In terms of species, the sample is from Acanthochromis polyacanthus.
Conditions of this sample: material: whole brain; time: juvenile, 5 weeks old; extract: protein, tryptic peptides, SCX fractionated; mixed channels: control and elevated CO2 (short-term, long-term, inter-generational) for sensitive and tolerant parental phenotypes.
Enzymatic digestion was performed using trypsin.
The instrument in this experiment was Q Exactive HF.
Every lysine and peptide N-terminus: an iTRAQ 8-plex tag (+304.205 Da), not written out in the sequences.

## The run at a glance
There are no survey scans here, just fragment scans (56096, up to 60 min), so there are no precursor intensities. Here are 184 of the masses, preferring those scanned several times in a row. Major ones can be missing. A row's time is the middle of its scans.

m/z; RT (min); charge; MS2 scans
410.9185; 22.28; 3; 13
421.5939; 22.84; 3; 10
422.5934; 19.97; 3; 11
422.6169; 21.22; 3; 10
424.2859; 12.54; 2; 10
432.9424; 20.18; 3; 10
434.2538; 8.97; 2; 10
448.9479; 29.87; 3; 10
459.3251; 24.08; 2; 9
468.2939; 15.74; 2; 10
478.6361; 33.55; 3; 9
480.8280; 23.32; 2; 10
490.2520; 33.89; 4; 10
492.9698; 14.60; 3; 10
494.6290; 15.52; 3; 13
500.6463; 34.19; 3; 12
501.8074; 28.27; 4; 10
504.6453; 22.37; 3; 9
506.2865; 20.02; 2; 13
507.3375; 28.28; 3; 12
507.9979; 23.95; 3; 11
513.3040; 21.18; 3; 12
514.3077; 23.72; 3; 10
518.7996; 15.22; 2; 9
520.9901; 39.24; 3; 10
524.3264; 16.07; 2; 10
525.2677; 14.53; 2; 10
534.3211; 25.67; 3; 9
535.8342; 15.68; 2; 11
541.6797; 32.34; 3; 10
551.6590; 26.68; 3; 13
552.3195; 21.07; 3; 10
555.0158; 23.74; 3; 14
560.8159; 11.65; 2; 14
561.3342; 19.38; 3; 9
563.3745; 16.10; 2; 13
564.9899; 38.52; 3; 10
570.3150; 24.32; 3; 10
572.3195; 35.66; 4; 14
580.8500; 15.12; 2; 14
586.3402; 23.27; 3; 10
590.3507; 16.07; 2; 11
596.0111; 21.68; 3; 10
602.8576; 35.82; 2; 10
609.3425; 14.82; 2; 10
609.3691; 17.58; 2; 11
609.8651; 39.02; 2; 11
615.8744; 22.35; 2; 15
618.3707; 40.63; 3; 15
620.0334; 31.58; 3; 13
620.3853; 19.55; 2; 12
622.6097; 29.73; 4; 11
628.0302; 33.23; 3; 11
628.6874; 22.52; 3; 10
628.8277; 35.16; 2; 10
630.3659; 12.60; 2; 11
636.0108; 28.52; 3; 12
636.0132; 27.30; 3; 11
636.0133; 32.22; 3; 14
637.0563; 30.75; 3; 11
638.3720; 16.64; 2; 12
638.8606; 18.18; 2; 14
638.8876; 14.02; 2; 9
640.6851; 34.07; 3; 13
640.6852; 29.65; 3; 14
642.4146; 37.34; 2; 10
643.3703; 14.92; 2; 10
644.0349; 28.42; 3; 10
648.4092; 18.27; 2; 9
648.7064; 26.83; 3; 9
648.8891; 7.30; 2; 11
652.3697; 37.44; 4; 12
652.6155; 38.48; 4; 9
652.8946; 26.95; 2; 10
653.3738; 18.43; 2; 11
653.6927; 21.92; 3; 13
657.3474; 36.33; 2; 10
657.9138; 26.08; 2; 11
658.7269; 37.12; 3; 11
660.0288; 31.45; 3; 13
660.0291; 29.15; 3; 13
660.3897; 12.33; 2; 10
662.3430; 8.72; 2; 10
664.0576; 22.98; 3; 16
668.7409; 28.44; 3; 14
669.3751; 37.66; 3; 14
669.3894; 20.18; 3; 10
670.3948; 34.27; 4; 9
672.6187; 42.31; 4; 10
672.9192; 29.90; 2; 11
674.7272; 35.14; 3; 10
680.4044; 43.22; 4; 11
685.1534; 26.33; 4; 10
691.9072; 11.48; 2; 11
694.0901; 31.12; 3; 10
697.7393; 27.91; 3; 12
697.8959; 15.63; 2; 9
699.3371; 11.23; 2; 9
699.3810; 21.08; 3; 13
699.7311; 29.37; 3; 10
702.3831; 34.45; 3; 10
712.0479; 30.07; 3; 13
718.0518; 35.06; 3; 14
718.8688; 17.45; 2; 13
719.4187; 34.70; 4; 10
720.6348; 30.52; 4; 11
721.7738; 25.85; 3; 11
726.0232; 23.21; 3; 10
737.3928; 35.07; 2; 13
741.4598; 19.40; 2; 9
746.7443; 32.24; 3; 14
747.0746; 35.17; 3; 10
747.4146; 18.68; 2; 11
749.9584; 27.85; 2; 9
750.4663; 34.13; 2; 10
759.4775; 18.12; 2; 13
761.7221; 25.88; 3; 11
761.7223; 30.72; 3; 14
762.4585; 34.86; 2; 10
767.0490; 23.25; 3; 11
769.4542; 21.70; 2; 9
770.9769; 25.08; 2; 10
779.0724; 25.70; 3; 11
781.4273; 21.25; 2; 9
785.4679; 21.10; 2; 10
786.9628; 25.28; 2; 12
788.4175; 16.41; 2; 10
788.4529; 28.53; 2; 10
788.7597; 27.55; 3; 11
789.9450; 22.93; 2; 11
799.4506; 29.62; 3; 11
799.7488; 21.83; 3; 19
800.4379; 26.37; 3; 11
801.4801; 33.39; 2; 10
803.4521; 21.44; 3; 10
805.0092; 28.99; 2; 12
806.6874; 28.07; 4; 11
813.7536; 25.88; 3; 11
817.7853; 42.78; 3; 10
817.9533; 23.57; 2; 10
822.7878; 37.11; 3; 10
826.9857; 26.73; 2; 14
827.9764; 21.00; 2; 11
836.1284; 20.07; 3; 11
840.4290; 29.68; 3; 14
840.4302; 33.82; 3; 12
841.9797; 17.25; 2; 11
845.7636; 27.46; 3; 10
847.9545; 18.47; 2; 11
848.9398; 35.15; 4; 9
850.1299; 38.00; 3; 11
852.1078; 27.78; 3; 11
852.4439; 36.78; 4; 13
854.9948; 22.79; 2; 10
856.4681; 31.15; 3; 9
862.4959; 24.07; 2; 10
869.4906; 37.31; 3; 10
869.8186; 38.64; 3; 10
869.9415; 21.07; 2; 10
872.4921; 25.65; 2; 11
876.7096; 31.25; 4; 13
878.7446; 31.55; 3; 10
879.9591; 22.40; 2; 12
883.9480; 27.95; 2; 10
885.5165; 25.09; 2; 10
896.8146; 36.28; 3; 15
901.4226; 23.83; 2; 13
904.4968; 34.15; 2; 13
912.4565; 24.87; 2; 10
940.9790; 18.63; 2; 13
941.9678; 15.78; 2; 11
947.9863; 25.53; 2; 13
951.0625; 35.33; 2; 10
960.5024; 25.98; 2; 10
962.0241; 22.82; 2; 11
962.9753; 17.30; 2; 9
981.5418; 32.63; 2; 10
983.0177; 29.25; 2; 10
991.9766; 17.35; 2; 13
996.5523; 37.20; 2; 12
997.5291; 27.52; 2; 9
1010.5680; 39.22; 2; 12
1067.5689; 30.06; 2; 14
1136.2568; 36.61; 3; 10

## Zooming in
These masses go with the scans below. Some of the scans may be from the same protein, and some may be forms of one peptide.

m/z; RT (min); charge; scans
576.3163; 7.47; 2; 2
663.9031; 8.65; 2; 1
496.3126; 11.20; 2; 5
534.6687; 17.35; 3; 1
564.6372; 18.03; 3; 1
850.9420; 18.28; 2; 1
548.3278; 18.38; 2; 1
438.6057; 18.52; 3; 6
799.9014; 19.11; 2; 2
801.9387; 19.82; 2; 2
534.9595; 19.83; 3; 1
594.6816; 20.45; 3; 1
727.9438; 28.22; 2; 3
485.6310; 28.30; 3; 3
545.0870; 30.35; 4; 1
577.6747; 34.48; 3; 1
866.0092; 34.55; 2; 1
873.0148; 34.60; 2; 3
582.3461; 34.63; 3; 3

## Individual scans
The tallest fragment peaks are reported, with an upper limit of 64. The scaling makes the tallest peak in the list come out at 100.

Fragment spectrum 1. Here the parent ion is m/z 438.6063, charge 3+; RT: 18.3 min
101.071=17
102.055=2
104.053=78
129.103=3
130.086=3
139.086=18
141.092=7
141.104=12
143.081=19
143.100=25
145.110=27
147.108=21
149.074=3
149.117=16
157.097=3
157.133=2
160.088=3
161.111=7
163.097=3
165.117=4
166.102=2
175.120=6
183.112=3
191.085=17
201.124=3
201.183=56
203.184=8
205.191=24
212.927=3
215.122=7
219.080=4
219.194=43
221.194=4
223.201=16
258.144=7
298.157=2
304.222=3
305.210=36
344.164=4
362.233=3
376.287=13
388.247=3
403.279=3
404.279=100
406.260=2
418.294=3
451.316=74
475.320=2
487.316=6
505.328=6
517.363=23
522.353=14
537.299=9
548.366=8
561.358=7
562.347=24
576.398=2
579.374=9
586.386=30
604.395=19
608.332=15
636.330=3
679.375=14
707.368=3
Ion assignments:
y1	451.32
y2	522.35
b1	406.26
b2	537.30
b3	608.33
b4	679.38
y2-17	505.33
imm M	104.05
tag ion	305.21
Putative IDs:
- TMAALAK, probability 85%

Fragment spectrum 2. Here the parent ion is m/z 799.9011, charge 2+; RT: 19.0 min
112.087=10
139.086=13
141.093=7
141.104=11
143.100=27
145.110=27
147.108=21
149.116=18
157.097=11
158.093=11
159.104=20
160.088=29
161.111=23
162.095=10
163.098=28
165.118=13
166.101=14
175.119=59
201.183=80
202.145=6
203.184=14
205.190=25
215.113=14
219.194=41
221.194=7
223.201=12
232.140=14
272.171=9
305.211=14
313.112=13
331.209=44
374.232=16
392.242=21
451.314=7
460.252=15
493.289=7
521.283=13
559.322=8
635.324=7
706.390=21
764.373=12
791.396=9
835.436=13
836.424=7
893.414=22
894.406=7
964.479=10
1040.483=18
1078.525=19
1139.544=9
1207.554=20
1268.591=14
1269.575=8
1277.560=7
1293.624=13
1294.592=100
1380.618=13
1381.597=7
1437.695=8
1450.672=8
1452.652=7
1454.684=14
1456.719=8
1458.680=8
Ion assignments:
y1	175.12
y2	232.14
y3	331.21
y4	460.25
y5	559.32
y6	706.39
y7	835.44
y8	964.48
y9	1078.53
y10	1207.55
b1	392.24
b2	521.28
b3	635.32
b4	764.37
b5	893.41
b6	1040.48
b7	1139.54
b8	1268.59
y1-17	158.09
y2-17	215.11
a2	493.29
prec-17^2	791.40
imm R-17	112.09
tag ion	305.21
Putative IDs:
- SENEEFVEVGR, probability 99%

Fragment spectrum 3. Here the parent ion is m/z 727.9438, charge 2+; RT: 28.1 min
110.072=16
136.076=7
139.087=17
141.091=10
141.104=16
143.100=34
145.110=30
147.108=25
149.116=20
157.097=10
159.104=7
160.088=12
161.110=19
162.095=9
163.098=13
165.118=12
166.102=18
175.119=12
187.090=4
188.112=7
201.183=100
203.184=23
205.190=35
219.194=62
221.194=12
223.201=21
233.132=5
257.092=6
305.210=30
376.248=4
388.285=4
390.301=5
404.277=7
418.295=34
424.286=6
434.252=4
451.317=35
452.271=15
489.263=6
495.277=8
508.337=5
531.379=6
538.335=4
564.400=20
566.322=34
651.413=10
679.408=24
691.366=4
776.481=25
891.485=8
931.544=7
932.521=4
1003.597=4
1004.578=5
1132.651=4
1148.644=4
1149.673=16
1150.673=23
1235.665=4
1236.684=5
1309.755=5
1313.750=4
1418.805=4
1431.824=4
Ion assignments:
y1	451.32
y2	564.40
y4	776.48
y6	1003.60
b2	566.32
b3	679.41
b5	891.49
b6	1004.58
a1	424.29
a2	538.34
a3	651.41
tag ion	305.21
Putative IDs:
- FNIPDLK, probability 99%

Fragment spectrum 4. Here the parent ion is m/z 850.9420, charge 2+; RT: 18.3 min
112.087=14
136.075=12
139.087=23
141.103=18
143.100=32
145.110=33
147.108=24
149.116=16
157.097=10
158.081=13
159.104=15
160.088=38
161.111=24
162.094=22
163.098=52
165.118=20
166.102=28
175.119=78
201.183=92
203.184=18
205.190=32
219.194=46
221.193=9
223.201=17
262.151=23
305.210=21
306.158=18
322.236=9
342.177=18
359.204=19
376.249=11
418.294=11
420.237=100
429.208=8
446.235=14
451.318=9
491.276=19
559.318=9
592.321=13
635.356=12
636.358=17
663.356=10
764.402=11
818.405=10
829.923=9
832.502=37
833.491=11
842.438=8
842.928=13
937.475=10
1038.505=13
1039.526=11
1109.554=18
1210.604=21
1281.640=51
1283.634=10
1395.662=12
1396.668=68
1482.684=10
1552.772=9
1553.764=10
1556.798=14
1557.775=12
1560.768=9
Ion assignments:
y1	175.12
y2	262.15
y3	359.20
y4	446.24
y5	559.32
y8	937.48
y9	1038.51
y10	1109.55
y11	1210.60
y12	1281.64
b1	420.24
b2	491.28
b3	592.32
b4	663.36
b5	764.40
y3-17	342.18
y4-17	429.21
prec-17^2	842.44
imm R-17	112.09
imm Y	136.08
tag ion	305.21
Putative IDs:
- DATATYSQLSPSR, probability 99%

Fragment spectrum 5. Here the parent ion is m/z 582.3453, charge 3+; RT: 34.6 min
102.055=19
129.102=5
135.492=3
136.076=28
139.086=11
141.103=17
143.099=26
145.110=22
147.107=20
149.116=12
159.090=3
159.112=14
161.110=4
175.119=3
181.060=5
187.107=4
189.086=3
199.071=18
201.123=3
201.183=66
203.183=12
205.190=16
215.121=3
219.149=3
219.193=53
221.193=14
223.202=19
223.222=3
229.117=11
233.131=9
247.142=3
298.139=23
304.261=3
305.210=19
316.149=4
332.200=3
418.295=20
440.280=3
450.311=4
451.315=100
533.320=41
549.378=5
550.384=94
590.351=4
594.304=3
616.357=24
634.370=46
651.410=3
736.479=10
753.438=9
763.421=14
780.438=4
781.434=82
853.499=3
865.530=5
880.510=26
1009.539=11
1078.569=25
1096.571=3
Ion assignments:
y1	451.32
y2	550.38
y4	736.48
y5	865.53
b1	418.30
b2	533.32
b3	634.37
b4	781.43
b5	880.51
b6	1009.54
b7	1096.57
b3-18	616.36
b4-18	763.42
b7-18	1078.57
a4	753.44
int SV-28	159.11
int SV	187.11
int VE-28	201.12
int FV-28	219.15
int VE	229.12
int FV	247.14
int VES-18	298.14
int VES	316.15
imm E	102.06
tag ion	305.21
Putative IDs:
- LDTFVESVVK, probability 99%

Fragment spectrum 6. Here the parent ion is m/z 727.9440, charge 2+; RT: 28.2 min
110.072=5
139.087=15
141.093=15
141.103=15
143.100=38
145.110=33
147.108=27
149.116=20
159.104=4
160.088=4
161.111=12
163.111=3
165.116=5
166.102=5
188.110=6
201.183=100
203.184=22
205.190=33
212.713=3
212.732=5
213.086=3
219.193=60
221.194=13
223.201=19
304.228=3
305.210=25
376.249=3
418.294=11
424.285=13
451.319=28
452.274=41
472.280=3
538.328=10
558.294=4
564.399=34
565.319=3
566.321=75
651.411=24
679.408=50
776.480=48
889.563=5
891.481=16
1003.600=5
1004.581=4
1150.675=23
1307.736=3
The same precursor as scan 3 and at about the same time. Shared peaks include that scan's b2, b3, b5, b6, y1, y2, y4 and y6.
Ion assignments:
y1	451.32
y2	564.40
y4	776.48
y5	889.56
y6	1003.60
b1	452.27
b2	566.32
b3	679.41
b5	891.48
b6	1004.58
a1	424.29
a2	538.33
a3	651.41
tag ion	305.21
Putative IDs:
- FNIPDLK, probability 99%

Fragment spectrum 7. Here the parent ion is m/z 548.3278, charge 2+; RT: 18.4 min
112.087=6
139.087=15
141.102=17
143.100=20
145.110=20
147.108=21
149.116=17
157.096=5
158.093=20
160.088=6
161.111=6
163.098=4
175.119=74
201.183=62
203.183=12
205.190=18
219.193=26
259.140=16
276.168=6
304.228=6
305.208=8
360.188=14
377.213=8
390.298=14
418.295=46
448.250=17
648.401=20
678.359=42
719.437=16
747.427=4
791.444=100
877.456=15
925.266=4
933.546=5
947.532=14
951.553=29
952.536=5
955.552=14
Ion assignments:
y1	175.12
y2	276.17
y3	377.21
y4	448.25
y6	678.36
b1	418.30
b3	648.40
b4	719.44
y1-17	158.09
y2-17	259.14
y3-17	360.19
a1	390.30
imm R-17	112.09
Putative IDs:
- LMVATTR, probability 99%

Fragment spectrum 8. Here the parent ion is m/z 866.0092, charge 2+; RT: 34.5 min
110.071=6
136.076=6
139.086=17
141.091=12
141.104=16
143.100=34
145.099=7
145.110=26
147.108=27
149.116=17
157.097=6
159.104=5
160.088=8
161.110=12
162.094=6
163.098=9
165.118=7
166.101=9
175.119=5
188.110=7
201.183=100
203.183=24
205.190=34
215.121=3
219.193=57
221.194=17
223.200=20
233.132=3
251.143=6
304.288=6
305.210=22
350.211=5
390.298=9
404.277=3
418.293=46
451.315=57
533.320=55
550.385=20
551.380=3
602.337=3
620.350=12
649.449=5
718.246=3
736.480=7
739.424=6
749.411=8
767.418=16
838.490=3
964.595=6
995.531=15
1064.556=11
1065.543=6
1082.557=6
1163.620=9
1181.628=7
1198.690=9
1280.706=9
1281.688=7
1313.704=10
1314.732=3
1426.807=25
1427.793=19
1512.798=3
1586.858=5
Ion assignments:
y1	451.32
y2	550.39
y3	649.45
y4	736.48
y6	964.60
y8	1198.69
y9	1313.70
b1	418.29
b2	533.32
b3	620.35
b4	767.42
b6	995.53
b7	1082.56
b8	1181.63
b9	1280.71
b3-18	602.34
b4-18	749.41
b7-18	1064.56
b8-18	1163.62
a1	390.30
a4	739.42
tag ion	305.21
Putative IDs:
- LDSFVESVVK, probability 99%

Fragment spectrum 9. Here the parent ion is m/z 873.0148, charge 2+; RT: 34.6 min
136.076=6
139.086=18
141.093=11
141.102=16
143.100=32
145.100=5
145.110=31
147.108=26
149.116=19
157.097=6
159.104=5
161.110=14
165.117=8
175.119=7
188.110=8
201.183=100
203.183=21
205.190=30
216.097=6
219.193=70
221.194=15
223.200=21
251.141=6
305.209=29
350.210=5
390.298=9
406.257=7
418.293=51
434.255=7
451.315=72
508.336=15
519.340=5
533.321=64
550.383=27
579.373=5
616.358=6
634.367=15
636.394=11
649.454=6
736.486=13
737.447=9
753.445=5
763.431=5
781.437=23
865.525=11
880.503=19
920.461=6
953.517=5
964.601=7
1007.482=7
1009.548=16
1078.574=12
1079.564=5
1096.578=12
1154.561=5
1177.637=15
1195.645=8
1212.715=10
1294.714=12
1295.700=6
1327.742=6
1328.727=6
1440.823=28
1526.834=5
Same neutral mass as scan 5, in a different charge state and at about the same time. Shared peaks include that scan's b4, b5, b6, b7, y1, y2, y4 and y5.
Ion assignments:
y1	451.32
y2	550.38
y3	649.45
y4	736.49
y5	865.53
y6	964.60
y8	1212.72
y9	1327.74
b1	418.29
b2	533.32
b3	634.37
b4	781.44
b5	880.50
b6	1009.55
b7	1096.58
b8	1195.65
b9	1294.71
b3-18	616.36
b4-18	763.43
b7-18	1078.57
b8-18	1177.64
a1	390.30
a4	753.45
tag ion	305.21
Putative IDs:
- LDTFVESVVK, probability 99%

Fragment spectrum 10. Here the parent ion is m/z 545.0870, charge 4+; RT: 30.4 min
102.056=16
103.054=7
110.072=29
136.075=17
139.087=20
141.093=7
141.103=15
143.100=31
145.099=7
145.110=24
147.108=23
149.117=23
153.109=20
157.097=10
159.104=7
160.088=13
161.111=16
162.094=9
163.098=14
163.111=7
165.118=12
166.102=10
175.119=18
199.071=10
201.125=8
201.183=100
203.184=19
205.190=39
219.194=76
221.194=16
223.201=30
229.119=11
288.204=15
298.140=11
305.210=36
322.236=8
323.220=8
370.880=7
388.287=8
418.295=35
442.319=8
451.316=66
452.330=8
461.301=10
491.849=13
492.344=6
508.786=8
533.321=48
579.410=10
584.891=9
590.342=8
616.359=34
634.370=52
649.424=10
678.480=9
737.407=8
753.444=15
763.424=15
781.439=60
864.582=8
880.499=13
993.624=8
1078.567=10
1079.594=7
Relative to scan 9, this peptide measures about 432.30 Da heavier. Recurring here: scan 9's b1, b2, b3, b4, b5 and y1.
Ion assignments:
y1	451.32
y2^2	442.32
y3^2	491.85
y5^2	584.89
y6^2	649.42
b1	418.30
b2	533.32
b3	634.37
b4	781.44
b5	880.50
b3-18	616.36
b4-18	763.42
b7-18	1078.57
a4	753.44
imm E	102.06
tag ion	305.21
Putative IDs:
- LDTFVESVVKK, probability 99%

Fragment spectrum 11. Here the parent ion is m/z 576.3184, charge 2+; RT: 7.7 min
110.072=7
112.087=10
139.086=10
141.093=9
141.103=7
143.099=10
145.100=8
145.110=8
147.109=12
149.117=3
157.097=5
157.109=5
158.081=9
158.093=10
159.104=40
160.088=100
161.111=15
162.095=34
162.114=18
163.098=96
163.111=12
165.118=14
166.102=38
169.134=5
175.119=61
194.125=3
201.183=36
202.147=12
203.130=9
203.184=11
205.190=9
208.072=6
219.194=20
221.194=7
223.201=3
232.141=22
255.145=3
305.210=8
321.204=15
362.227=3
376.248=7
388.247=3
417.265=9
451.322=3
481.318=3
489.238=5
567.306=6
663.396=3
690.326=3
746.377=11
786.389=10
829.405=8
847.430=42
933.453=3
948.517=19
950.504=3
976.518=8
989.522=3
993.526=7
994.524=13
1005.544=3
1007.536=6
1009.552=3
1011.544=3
Ion assignments:
y1	175.12
y2	232.14
y5	489.24
y8	746.38
b4	663.40
y1-18	157.11
y1-17	158.09
prec-18^2	567.31
imm R-17	112.09
tag ion	305.21
Putative IDs:
- TTGVAGEGR, probability 90%

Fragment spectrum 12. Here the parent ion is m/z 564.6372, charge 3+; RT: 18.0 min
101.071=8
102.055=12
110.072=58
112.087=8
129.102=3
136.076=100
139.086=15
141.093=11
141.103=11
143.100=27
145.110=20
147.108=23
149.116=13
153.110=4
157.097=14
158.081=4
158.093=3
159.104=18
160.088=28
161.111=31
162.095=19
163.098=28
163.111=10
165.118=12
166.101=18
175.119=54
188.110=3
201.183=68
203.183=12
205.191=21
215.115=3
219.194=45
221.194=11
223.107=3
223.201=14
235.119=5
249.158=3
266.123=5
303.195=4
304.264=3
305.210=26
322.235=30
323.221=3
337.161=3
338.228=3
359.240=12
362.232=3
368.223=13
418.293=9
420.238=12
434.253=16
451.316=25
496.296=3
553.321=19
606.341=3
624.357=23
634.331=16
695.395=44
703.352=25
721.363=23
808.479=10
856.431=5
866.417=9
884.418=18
Ion assignments:
y1	175.12
y3	359.24
y4	496.30
y5	553.32
y6	624.36
y7	695.40
y8	808.48
b1	434.25
b3	634.33
b4	721.36
b5	884.42
y1-17	158.09
b4-18	703.35
b5-18	866.42
a3	606.34
a5	856.43
int AGH	266.12
int AAGH	337.16
imm E	102.06
imm H	110.07
imm R-17	112.09
imm Y	136.08
tag ion	305.21
Putative IDs:
- EEASYIAAGHALR, probability 99%

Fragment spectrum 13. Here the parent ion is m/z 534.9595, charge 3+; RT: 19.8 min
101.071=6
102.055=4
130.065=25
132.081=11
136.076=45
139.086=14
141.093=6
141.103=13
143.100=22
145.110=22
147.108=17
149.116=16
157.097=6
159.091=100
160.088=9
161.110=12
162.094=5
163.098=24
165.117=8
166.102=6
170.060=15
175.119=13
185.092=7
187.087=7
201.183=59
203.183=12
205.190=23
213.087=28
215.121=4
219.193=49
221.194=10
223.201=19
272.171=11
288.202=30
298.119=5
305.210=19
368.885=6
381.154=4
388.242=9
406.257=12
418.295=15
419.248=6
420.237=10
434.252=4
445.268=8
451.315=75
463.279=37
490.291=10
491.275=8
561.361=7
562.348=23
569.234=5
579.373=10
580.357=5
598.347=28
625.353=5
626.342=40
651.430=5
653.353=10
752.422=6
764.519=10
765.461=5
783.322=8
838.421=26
Ion assignments:
y1	451.32
y2	579.37
b1	406.26
b2	463.28
b3	626.34
b5	838.42
y2-18	561.36
y2-17	562.35
b2-18	445.27
a3	598.35
imm Q	101.07
imm Y	136.08
imm W	159.09
tag ion	305.21
Putative IDs:
- TGYPDWQK, probability 99%

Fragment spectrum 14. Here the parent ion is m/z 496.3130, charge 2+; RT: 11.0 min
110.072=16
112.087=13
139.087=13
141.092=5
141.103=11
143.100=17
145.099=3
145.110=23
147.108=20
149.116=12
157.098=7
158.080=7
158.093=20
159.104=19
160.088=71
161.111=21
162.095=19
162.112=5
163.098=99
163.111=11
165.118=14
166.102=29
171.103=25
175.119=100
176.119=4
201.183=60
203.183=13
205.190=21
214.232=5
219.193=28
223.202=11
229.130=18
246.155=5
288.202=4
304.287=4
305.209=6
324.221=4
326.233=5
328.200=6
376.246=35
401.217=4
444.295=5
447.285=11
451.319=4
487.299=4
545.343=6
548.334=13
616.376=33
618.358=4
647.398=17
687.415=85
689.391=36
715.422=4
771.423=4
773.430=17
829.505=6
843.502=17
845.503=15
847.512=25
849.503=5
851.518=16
Ion assignments:
y1	175.12
y2	246.16
y4	444.30
y5	545.34
y6	616.38
b1	376.25
b2	447.29
b3	548.33
b4	647.40
y1-17	158.09
y2-17	229.13
y3-17	328.20
prec-18^2	487.30
imm R-17	112.09
Putative IDs:
- AATVVAR, probability 99%

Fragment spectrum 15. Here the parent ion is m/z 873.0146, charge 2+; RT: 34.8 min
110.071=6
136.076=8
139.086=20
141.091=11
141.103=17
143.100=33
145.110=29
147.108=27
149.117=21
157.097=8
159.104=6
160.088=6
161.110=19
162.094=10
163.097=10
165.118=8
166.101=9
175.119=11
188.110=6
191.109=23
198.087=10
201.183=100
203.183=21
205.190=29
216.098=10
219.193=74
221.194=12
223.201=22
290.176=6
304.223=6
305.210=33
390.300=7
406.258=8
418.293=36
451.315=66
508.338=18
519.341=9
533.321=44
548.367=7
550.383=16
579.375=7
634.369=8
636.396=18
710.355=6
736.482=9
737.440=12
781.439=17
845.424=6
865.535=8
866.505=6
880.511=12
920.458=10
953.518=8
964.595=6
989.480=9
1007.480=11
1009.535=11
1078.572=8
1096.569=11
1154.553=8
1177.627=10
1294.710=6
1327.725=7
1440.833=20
The same precursor as scan 9 and at about the same time. Shared peaks include scan 9's b7, b9, y1, y2, y4, y5, y6 and y9.
Ion assignments:
y1	451.32
y2	550.38
y4	736.48
y5	865.54
y6	964.60
y9	1327.73
b1	418.29
b2	533.32
b3	634.37
b4	781.44
b5	880.51
b6	1009.54
b7	1096.57
b9	1294.71
b7-18	1078.57
b8-18	1177.63
a1	390.30
tag ion	305.21
Putative IDs:
- LDTFVESVVK, probability 99%

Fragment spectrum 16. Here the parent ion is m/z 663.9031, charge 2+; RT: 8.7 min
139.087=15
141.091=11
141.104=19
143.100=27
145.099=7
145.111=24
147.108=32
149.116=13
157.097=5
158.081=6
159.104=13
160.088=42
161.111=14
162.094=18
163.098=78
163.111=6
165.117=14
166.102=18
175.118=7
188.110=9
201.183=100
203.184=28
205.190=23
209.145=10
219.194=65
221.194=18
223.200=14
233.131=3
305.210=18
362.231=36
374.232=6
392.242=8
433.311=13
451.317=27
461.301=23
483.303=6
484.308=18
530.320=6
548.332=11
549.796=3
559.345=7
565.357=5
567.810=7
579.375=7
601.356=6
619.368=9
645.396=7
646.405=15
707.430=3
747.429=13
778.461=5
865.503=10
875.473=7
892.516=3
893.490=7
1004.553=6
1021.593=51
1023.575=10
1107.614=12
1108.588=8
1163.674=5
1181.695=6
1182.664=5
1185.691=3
Ion assignments:
y1	451.32
y2	579.38
y3	707.43
y4	778.46
y5	865.50
b1	362.23
b2	461.30
b3	548.33
b4	619.37
b5	747.43
b6	875.47
b3-18	530.32
b4-18	601.36
a2	433.31
tag ion	305.21
Putative IDs:
- GVSAQQK via the M+1 peak, probability 99%

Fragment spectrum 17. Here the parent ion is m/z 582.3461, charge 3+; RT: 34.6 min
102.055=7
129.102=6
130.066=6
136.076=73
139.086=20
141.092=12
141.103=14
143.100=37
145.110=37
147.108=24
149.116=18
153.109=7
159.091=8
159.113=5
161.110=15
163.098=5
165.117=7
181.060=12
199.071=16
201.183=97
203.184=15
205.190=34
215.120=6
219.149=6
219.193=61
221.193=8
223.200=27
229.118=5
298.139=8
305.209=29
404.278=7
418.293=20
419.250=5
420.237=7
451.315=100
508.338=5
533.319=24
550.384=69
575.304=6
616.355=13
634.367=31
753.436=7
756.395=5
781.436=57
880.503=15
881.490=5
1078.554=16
Same neutral mass as scan 9, at another charge and at about the same time. Recurring here: scan 9's b1, b2, b3, b4, b5, y1 and y2.
Ion assignments:
y1	451.32
y2	550.38
b1	418.29
b2	533.32
b3	634.37
b4	781.44
b5	880.50
b3-18	616.36
a4	753.44
imm E	102.06
tag ion	305.21
Putative IDs:
- LDTFVESVVK, probability 99%

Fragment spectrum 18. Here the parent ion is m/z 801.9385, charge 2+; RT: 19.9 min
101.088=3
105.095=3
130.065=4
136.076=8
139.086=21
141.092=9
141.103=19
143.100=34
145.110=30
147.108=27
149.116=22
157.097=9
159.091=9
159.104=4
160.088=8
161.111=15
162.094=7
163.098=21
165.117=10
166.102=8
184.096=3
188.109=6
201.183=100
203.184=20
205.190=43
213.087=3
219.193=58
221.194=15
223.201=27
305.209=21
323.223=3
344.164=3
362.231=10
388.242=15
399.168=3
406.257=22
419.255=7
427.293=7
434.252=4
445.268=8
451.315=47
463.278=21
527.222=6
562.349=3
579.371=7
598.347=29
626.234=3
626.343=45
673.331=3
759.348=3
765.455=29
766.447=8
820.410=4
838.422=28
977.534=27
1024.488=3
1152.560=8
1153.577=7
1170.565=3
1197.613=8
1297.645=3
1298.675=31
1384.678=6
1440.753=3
The same neutral mass as scan 13, at another charge and at about the same time. The peaks in common include that scan's b1, b2, b3, b5, y1 and y2.
Ion assignments:
y1	451.32
y2	579.37
y3	765.46
y5	977.53
y7	1197.61
b1	406.26
b2	463.28
b3	626.34
b5	838.42
b6	1024.49
b7	1152.56
y2-17	562.35
b2-18	445.27
b5-18	820.41
a3	598.35
int PDWQ	527.22
imm Y	136.08
imm W	159.09
tag ion	305.21
Putative IDs:
- TGYPDWQK, probability 99%

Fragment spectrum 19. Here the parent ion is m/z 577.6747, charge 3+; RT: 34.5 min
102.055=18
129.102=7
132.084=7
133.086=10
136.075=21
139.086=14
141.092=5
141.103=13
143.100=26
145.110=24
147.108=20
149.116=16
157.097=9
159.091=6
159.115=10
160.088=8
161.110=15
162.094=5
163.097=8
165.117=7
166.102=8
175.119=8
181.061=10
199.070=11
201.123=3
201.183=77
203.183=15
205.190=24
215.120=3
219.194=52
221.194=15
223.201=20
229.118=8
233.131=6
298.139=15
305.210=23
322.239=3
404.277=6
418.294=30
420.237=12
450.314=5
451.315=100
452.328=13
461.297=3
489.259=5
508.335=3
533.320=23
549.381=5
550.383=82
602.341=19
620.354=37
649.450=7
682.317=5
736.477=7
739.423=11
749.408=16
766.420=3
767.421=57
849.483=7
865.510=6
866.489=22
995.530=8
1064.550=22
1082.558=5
Same neutral mass as scan 8, in a different charge state and at about the same time. The peaks in common include that scan's b3, b4, b6, b7, y1, y2, y3 and y4.
Ion assignments:
y1	451.32
y2	550.38
y3	649.45
y4	736.48
b1	418.29
b2	533.32
b3	620.35
b4	767.42
b5	866.49
b6	995.53
b7	1082.56
b3-18	602.34
b4-18	749.41
b7-18	1064.55
a4	739.42
int VE-28	201.12
int VE	229.12
imm E	102.06
tag ion	305.21
Putative IDs:
- LDSFVESVVK, probability 99%

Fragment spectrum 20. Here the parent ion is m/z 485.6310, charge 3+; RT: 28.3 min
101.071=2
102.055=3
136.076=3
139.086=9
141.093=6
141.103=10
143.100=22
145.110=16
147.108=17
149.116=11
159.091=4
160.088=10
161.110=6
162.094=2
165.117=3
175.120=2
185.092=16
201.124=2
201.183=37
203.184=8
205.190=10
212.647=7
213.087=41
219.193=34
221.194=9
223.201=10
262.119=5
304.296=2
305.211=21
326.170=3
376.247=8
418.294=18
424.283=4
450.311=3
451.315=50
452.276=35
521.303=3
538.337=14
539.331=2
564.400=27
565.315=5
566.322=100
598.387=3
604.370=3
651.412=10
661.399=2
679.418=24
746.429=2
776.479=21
The same neutral mass as scan 3, in a different charge state and at about the same time. Recurring here: that scan's b2, y1, y2 and y4.
Ion assignments:
y1	451.32
y2	564.40
y4	776.48
b1	452.28
b2	566.32
b3-18	661.40
a1	424.28
a3	651.41
int PD-28	185.09
int PD	213.09
int IPD	326.17
tag ion	305.21
Putative IDs:
- FNIPDLK, probability 99%

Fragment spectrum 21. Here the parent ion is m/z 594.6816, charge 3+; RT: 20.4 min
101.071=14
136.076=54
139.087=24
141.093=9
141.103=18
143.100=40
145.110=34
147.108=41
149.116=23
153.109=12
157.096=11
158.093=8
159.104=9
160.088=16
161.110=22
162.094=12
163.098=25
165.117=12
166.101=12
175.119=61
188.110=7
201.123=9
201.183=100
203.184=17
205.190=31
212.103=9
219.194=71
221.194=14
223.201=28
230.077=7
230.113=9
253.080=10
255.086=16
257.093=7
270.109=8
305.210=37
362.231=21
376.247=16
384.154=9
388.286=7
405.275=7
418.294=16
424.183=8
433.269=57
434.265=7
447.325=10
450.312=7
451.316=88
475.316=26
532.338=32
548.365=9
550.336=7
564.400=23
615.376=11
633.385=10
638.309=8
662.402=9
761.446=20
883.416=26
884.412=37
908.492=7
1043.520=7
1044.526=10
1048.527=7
Ion assignments:
y1	451.32
y2	564.40
y5	908.49
b1	433.27
b2	532.34
b3	633.39
b4	761.45
y3-17	662.40
b3-18	615.38
a1	405.28
imm Q	101.07
tag ion	305.21
Putative IDs:
- QVTQIDNDLK, probability 90%

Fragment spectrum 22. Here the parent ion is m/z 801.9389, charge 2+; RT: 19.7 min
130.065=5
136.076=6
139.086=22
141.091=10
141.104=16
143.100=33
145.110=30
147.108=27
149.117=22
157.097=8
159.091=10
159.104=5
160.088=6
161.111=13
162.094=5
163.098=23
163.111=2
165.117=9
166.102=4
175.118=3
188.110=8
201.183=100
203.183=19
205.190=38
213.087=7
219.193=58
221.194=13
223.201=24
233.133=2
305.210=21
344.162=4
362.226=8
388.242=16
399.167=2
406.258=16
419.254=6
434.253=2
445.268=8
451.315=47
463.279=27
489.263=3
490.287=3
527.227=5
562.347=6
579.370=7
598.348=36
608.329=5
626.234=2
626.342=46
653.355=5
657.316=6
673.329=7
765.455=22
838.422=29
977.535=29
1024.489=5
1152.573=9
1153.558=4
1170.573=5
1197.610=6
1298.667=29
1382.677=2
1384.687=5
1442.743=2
The same precursor as scan 18 and at about the same time. Recurring here: that scan's b5, b6, b7, y1, y2, y3, y5 and y7.
Ion assignments:
y1	451.32
y2	579.37
y3	765.46
y5	977.54
y5^2	489.26
y7	1197.61
b1	406.26
b2	463.28
b3	626.34
b5	838.42
b6	1024.49
b7	1152.57
y2-17	562.35
b2-18	445.27
b3-18	608.33
a3	598.35
int PDW	399.17
imm Y	136.08
imm W	159.09
tag ion	305.21
Putative IDs:
- TGYPDWQK, probability 99%

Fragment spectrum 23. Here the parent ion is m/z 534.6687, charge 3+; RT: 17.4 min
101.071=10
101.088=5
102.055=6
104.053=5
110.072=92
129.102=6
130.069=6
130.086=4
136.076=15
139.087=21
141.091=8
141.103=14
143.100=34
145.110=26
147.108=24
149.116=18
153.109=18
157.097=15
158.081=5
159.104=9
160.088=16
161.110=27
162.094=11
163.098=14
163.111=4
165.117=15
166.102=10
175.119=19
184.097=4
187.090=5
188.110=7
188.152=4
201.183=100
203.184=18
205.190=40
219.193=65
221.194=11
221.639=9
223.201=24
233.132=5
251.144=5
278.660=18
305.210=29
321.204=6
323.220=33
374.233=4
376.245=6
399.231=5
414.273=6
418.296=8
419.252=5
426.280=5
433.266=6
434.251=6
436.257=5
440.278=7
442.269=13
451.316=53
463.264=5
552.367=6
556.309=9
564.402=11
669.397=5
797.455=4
Ion assignments:
y1	451.32
y2	564.40
b1	442.27
b1^2	221.64
b2	556.31
b2^2	278.66
b3	669.40
b4	797.46
b4^2	399.23
b5^2	463.26
a1	414.27
imm Q	101.07
imm H	110.07
tag ion	305.21
Putative IDs:
- HNIQQLLK, probability 75%
- HNIQQILK, probability 25%
The I/L forms fit the peaks equally well.

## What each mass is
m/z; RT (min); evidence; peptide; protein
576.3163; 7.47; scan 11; TTGVAGEGR; Extracellular leucine-rich repeat and fibronectin type III domain containing 2a (A0A3Q1EN02)
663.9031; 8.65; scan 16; GVSAQQK via the M+1 peak; Extracellular leucine-rich repeat and fibronectin type III domain containing 2a (A0A3Q1EN02)
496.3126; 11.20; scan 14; AATVVAR; cAMP-dependent protein kinase type I-alpha regulatory subunit (A0A3Q1G4D5)
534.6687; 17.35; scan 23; HNIQQLLK (I or L uncertain); cAMP-dependent protein kinase type I-alpha regulatory subunit (A0A3Q1G4D5)
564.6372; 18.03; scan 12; EEASYIAAGHALR; Extracellular leucine-rich repeat and fibronectin type III domain containing 2a (A0A3Q1EN02)
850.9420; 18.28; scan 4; DATATYSQLSPSR; Extracellular leucine-rich repeat and fibronectin type III domain containing 2a (A0A3Q1EN02)
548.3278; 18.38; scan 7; LMVATTR; V-type proton ATPase subunit C (A0A3Q1FEW2)
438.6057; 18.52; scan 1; TMAALAK; cAMP-dependent protein kinase type I-alpha regulatory subunit (A0A3Q1G4D5)
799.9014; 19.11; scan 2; SENEEFVEVGR; cAMP-dependent protein kinase type I-alpha regulatory subunit (A0A3Q1G4D5)
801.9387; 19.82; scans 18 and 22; TGYPDWQK; a variant or close relative of V-type proton ATPase subunit C (A0A3Q1FEW2)
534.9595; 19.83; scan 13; TGYPDWQK; a variant or close relative of V-type proton ATPase subunit C (A0A3Q1FEW2)
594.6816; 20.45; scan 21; QVTQIDNDLK; a variant or close relative of V-type proton ATPase subunit C (A0A3Q1FEW2)
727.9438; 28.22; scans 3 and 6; FNIPDLK; V-type proton ATPase subunit C (A0A3Q1FEW2)
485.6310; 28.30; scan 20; FNIPDLK; V-type proton ATPase subunit C (A0A3Q1FEW2)
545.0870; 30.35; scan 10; LDTFVESVVKK; V-type proton ATPase subunit C (A0A3Q1FEW2)
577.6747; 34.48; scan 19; LDSFVESVVK; a variant or close relative of V-type proton ATPase subunit C (A0A3Q1FEW2)
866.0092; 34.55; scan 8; LDSFVESVVK; a variant or close relative of V-type proton ATPase subunit C (A0A3Q1FEW2)
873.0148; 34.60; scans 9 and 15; LDTFVESVVK; V-type proton ATPase subunit C (A0A3Q1FEW2)
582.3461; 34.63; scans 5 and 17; LDTFVESVVK; V-type proton ATPase subunit C (A0A3Q1FEW2)

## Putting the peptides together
- Scans 1, 2, 14 and 23: 4 peptides of cAMP-dependent protein kinase type I-alpha regulatory subunit (A0A3Q1G4D5). These scans cover residues 24-31, 123-129, 306-316 and 335-341 of its 380 residues.
- Scans 3, 5, 6, 7, 8, 9, 10, 13, 15, 17, 18, 19, 20, 21 and 22: 7 peptides of V-type proton ATPase subunit C (A0A3Q1FEW2) or of its close relatives.
- Scans 4, 11, 12 and 16: 4 peptides of Extracellular leucine-rich repeat and fibronectin type III domain containing 2a (A0A3Q1EN02). These scans cover residues 471-479, 696-708, 743-755 and 775-781 of its 782 residues.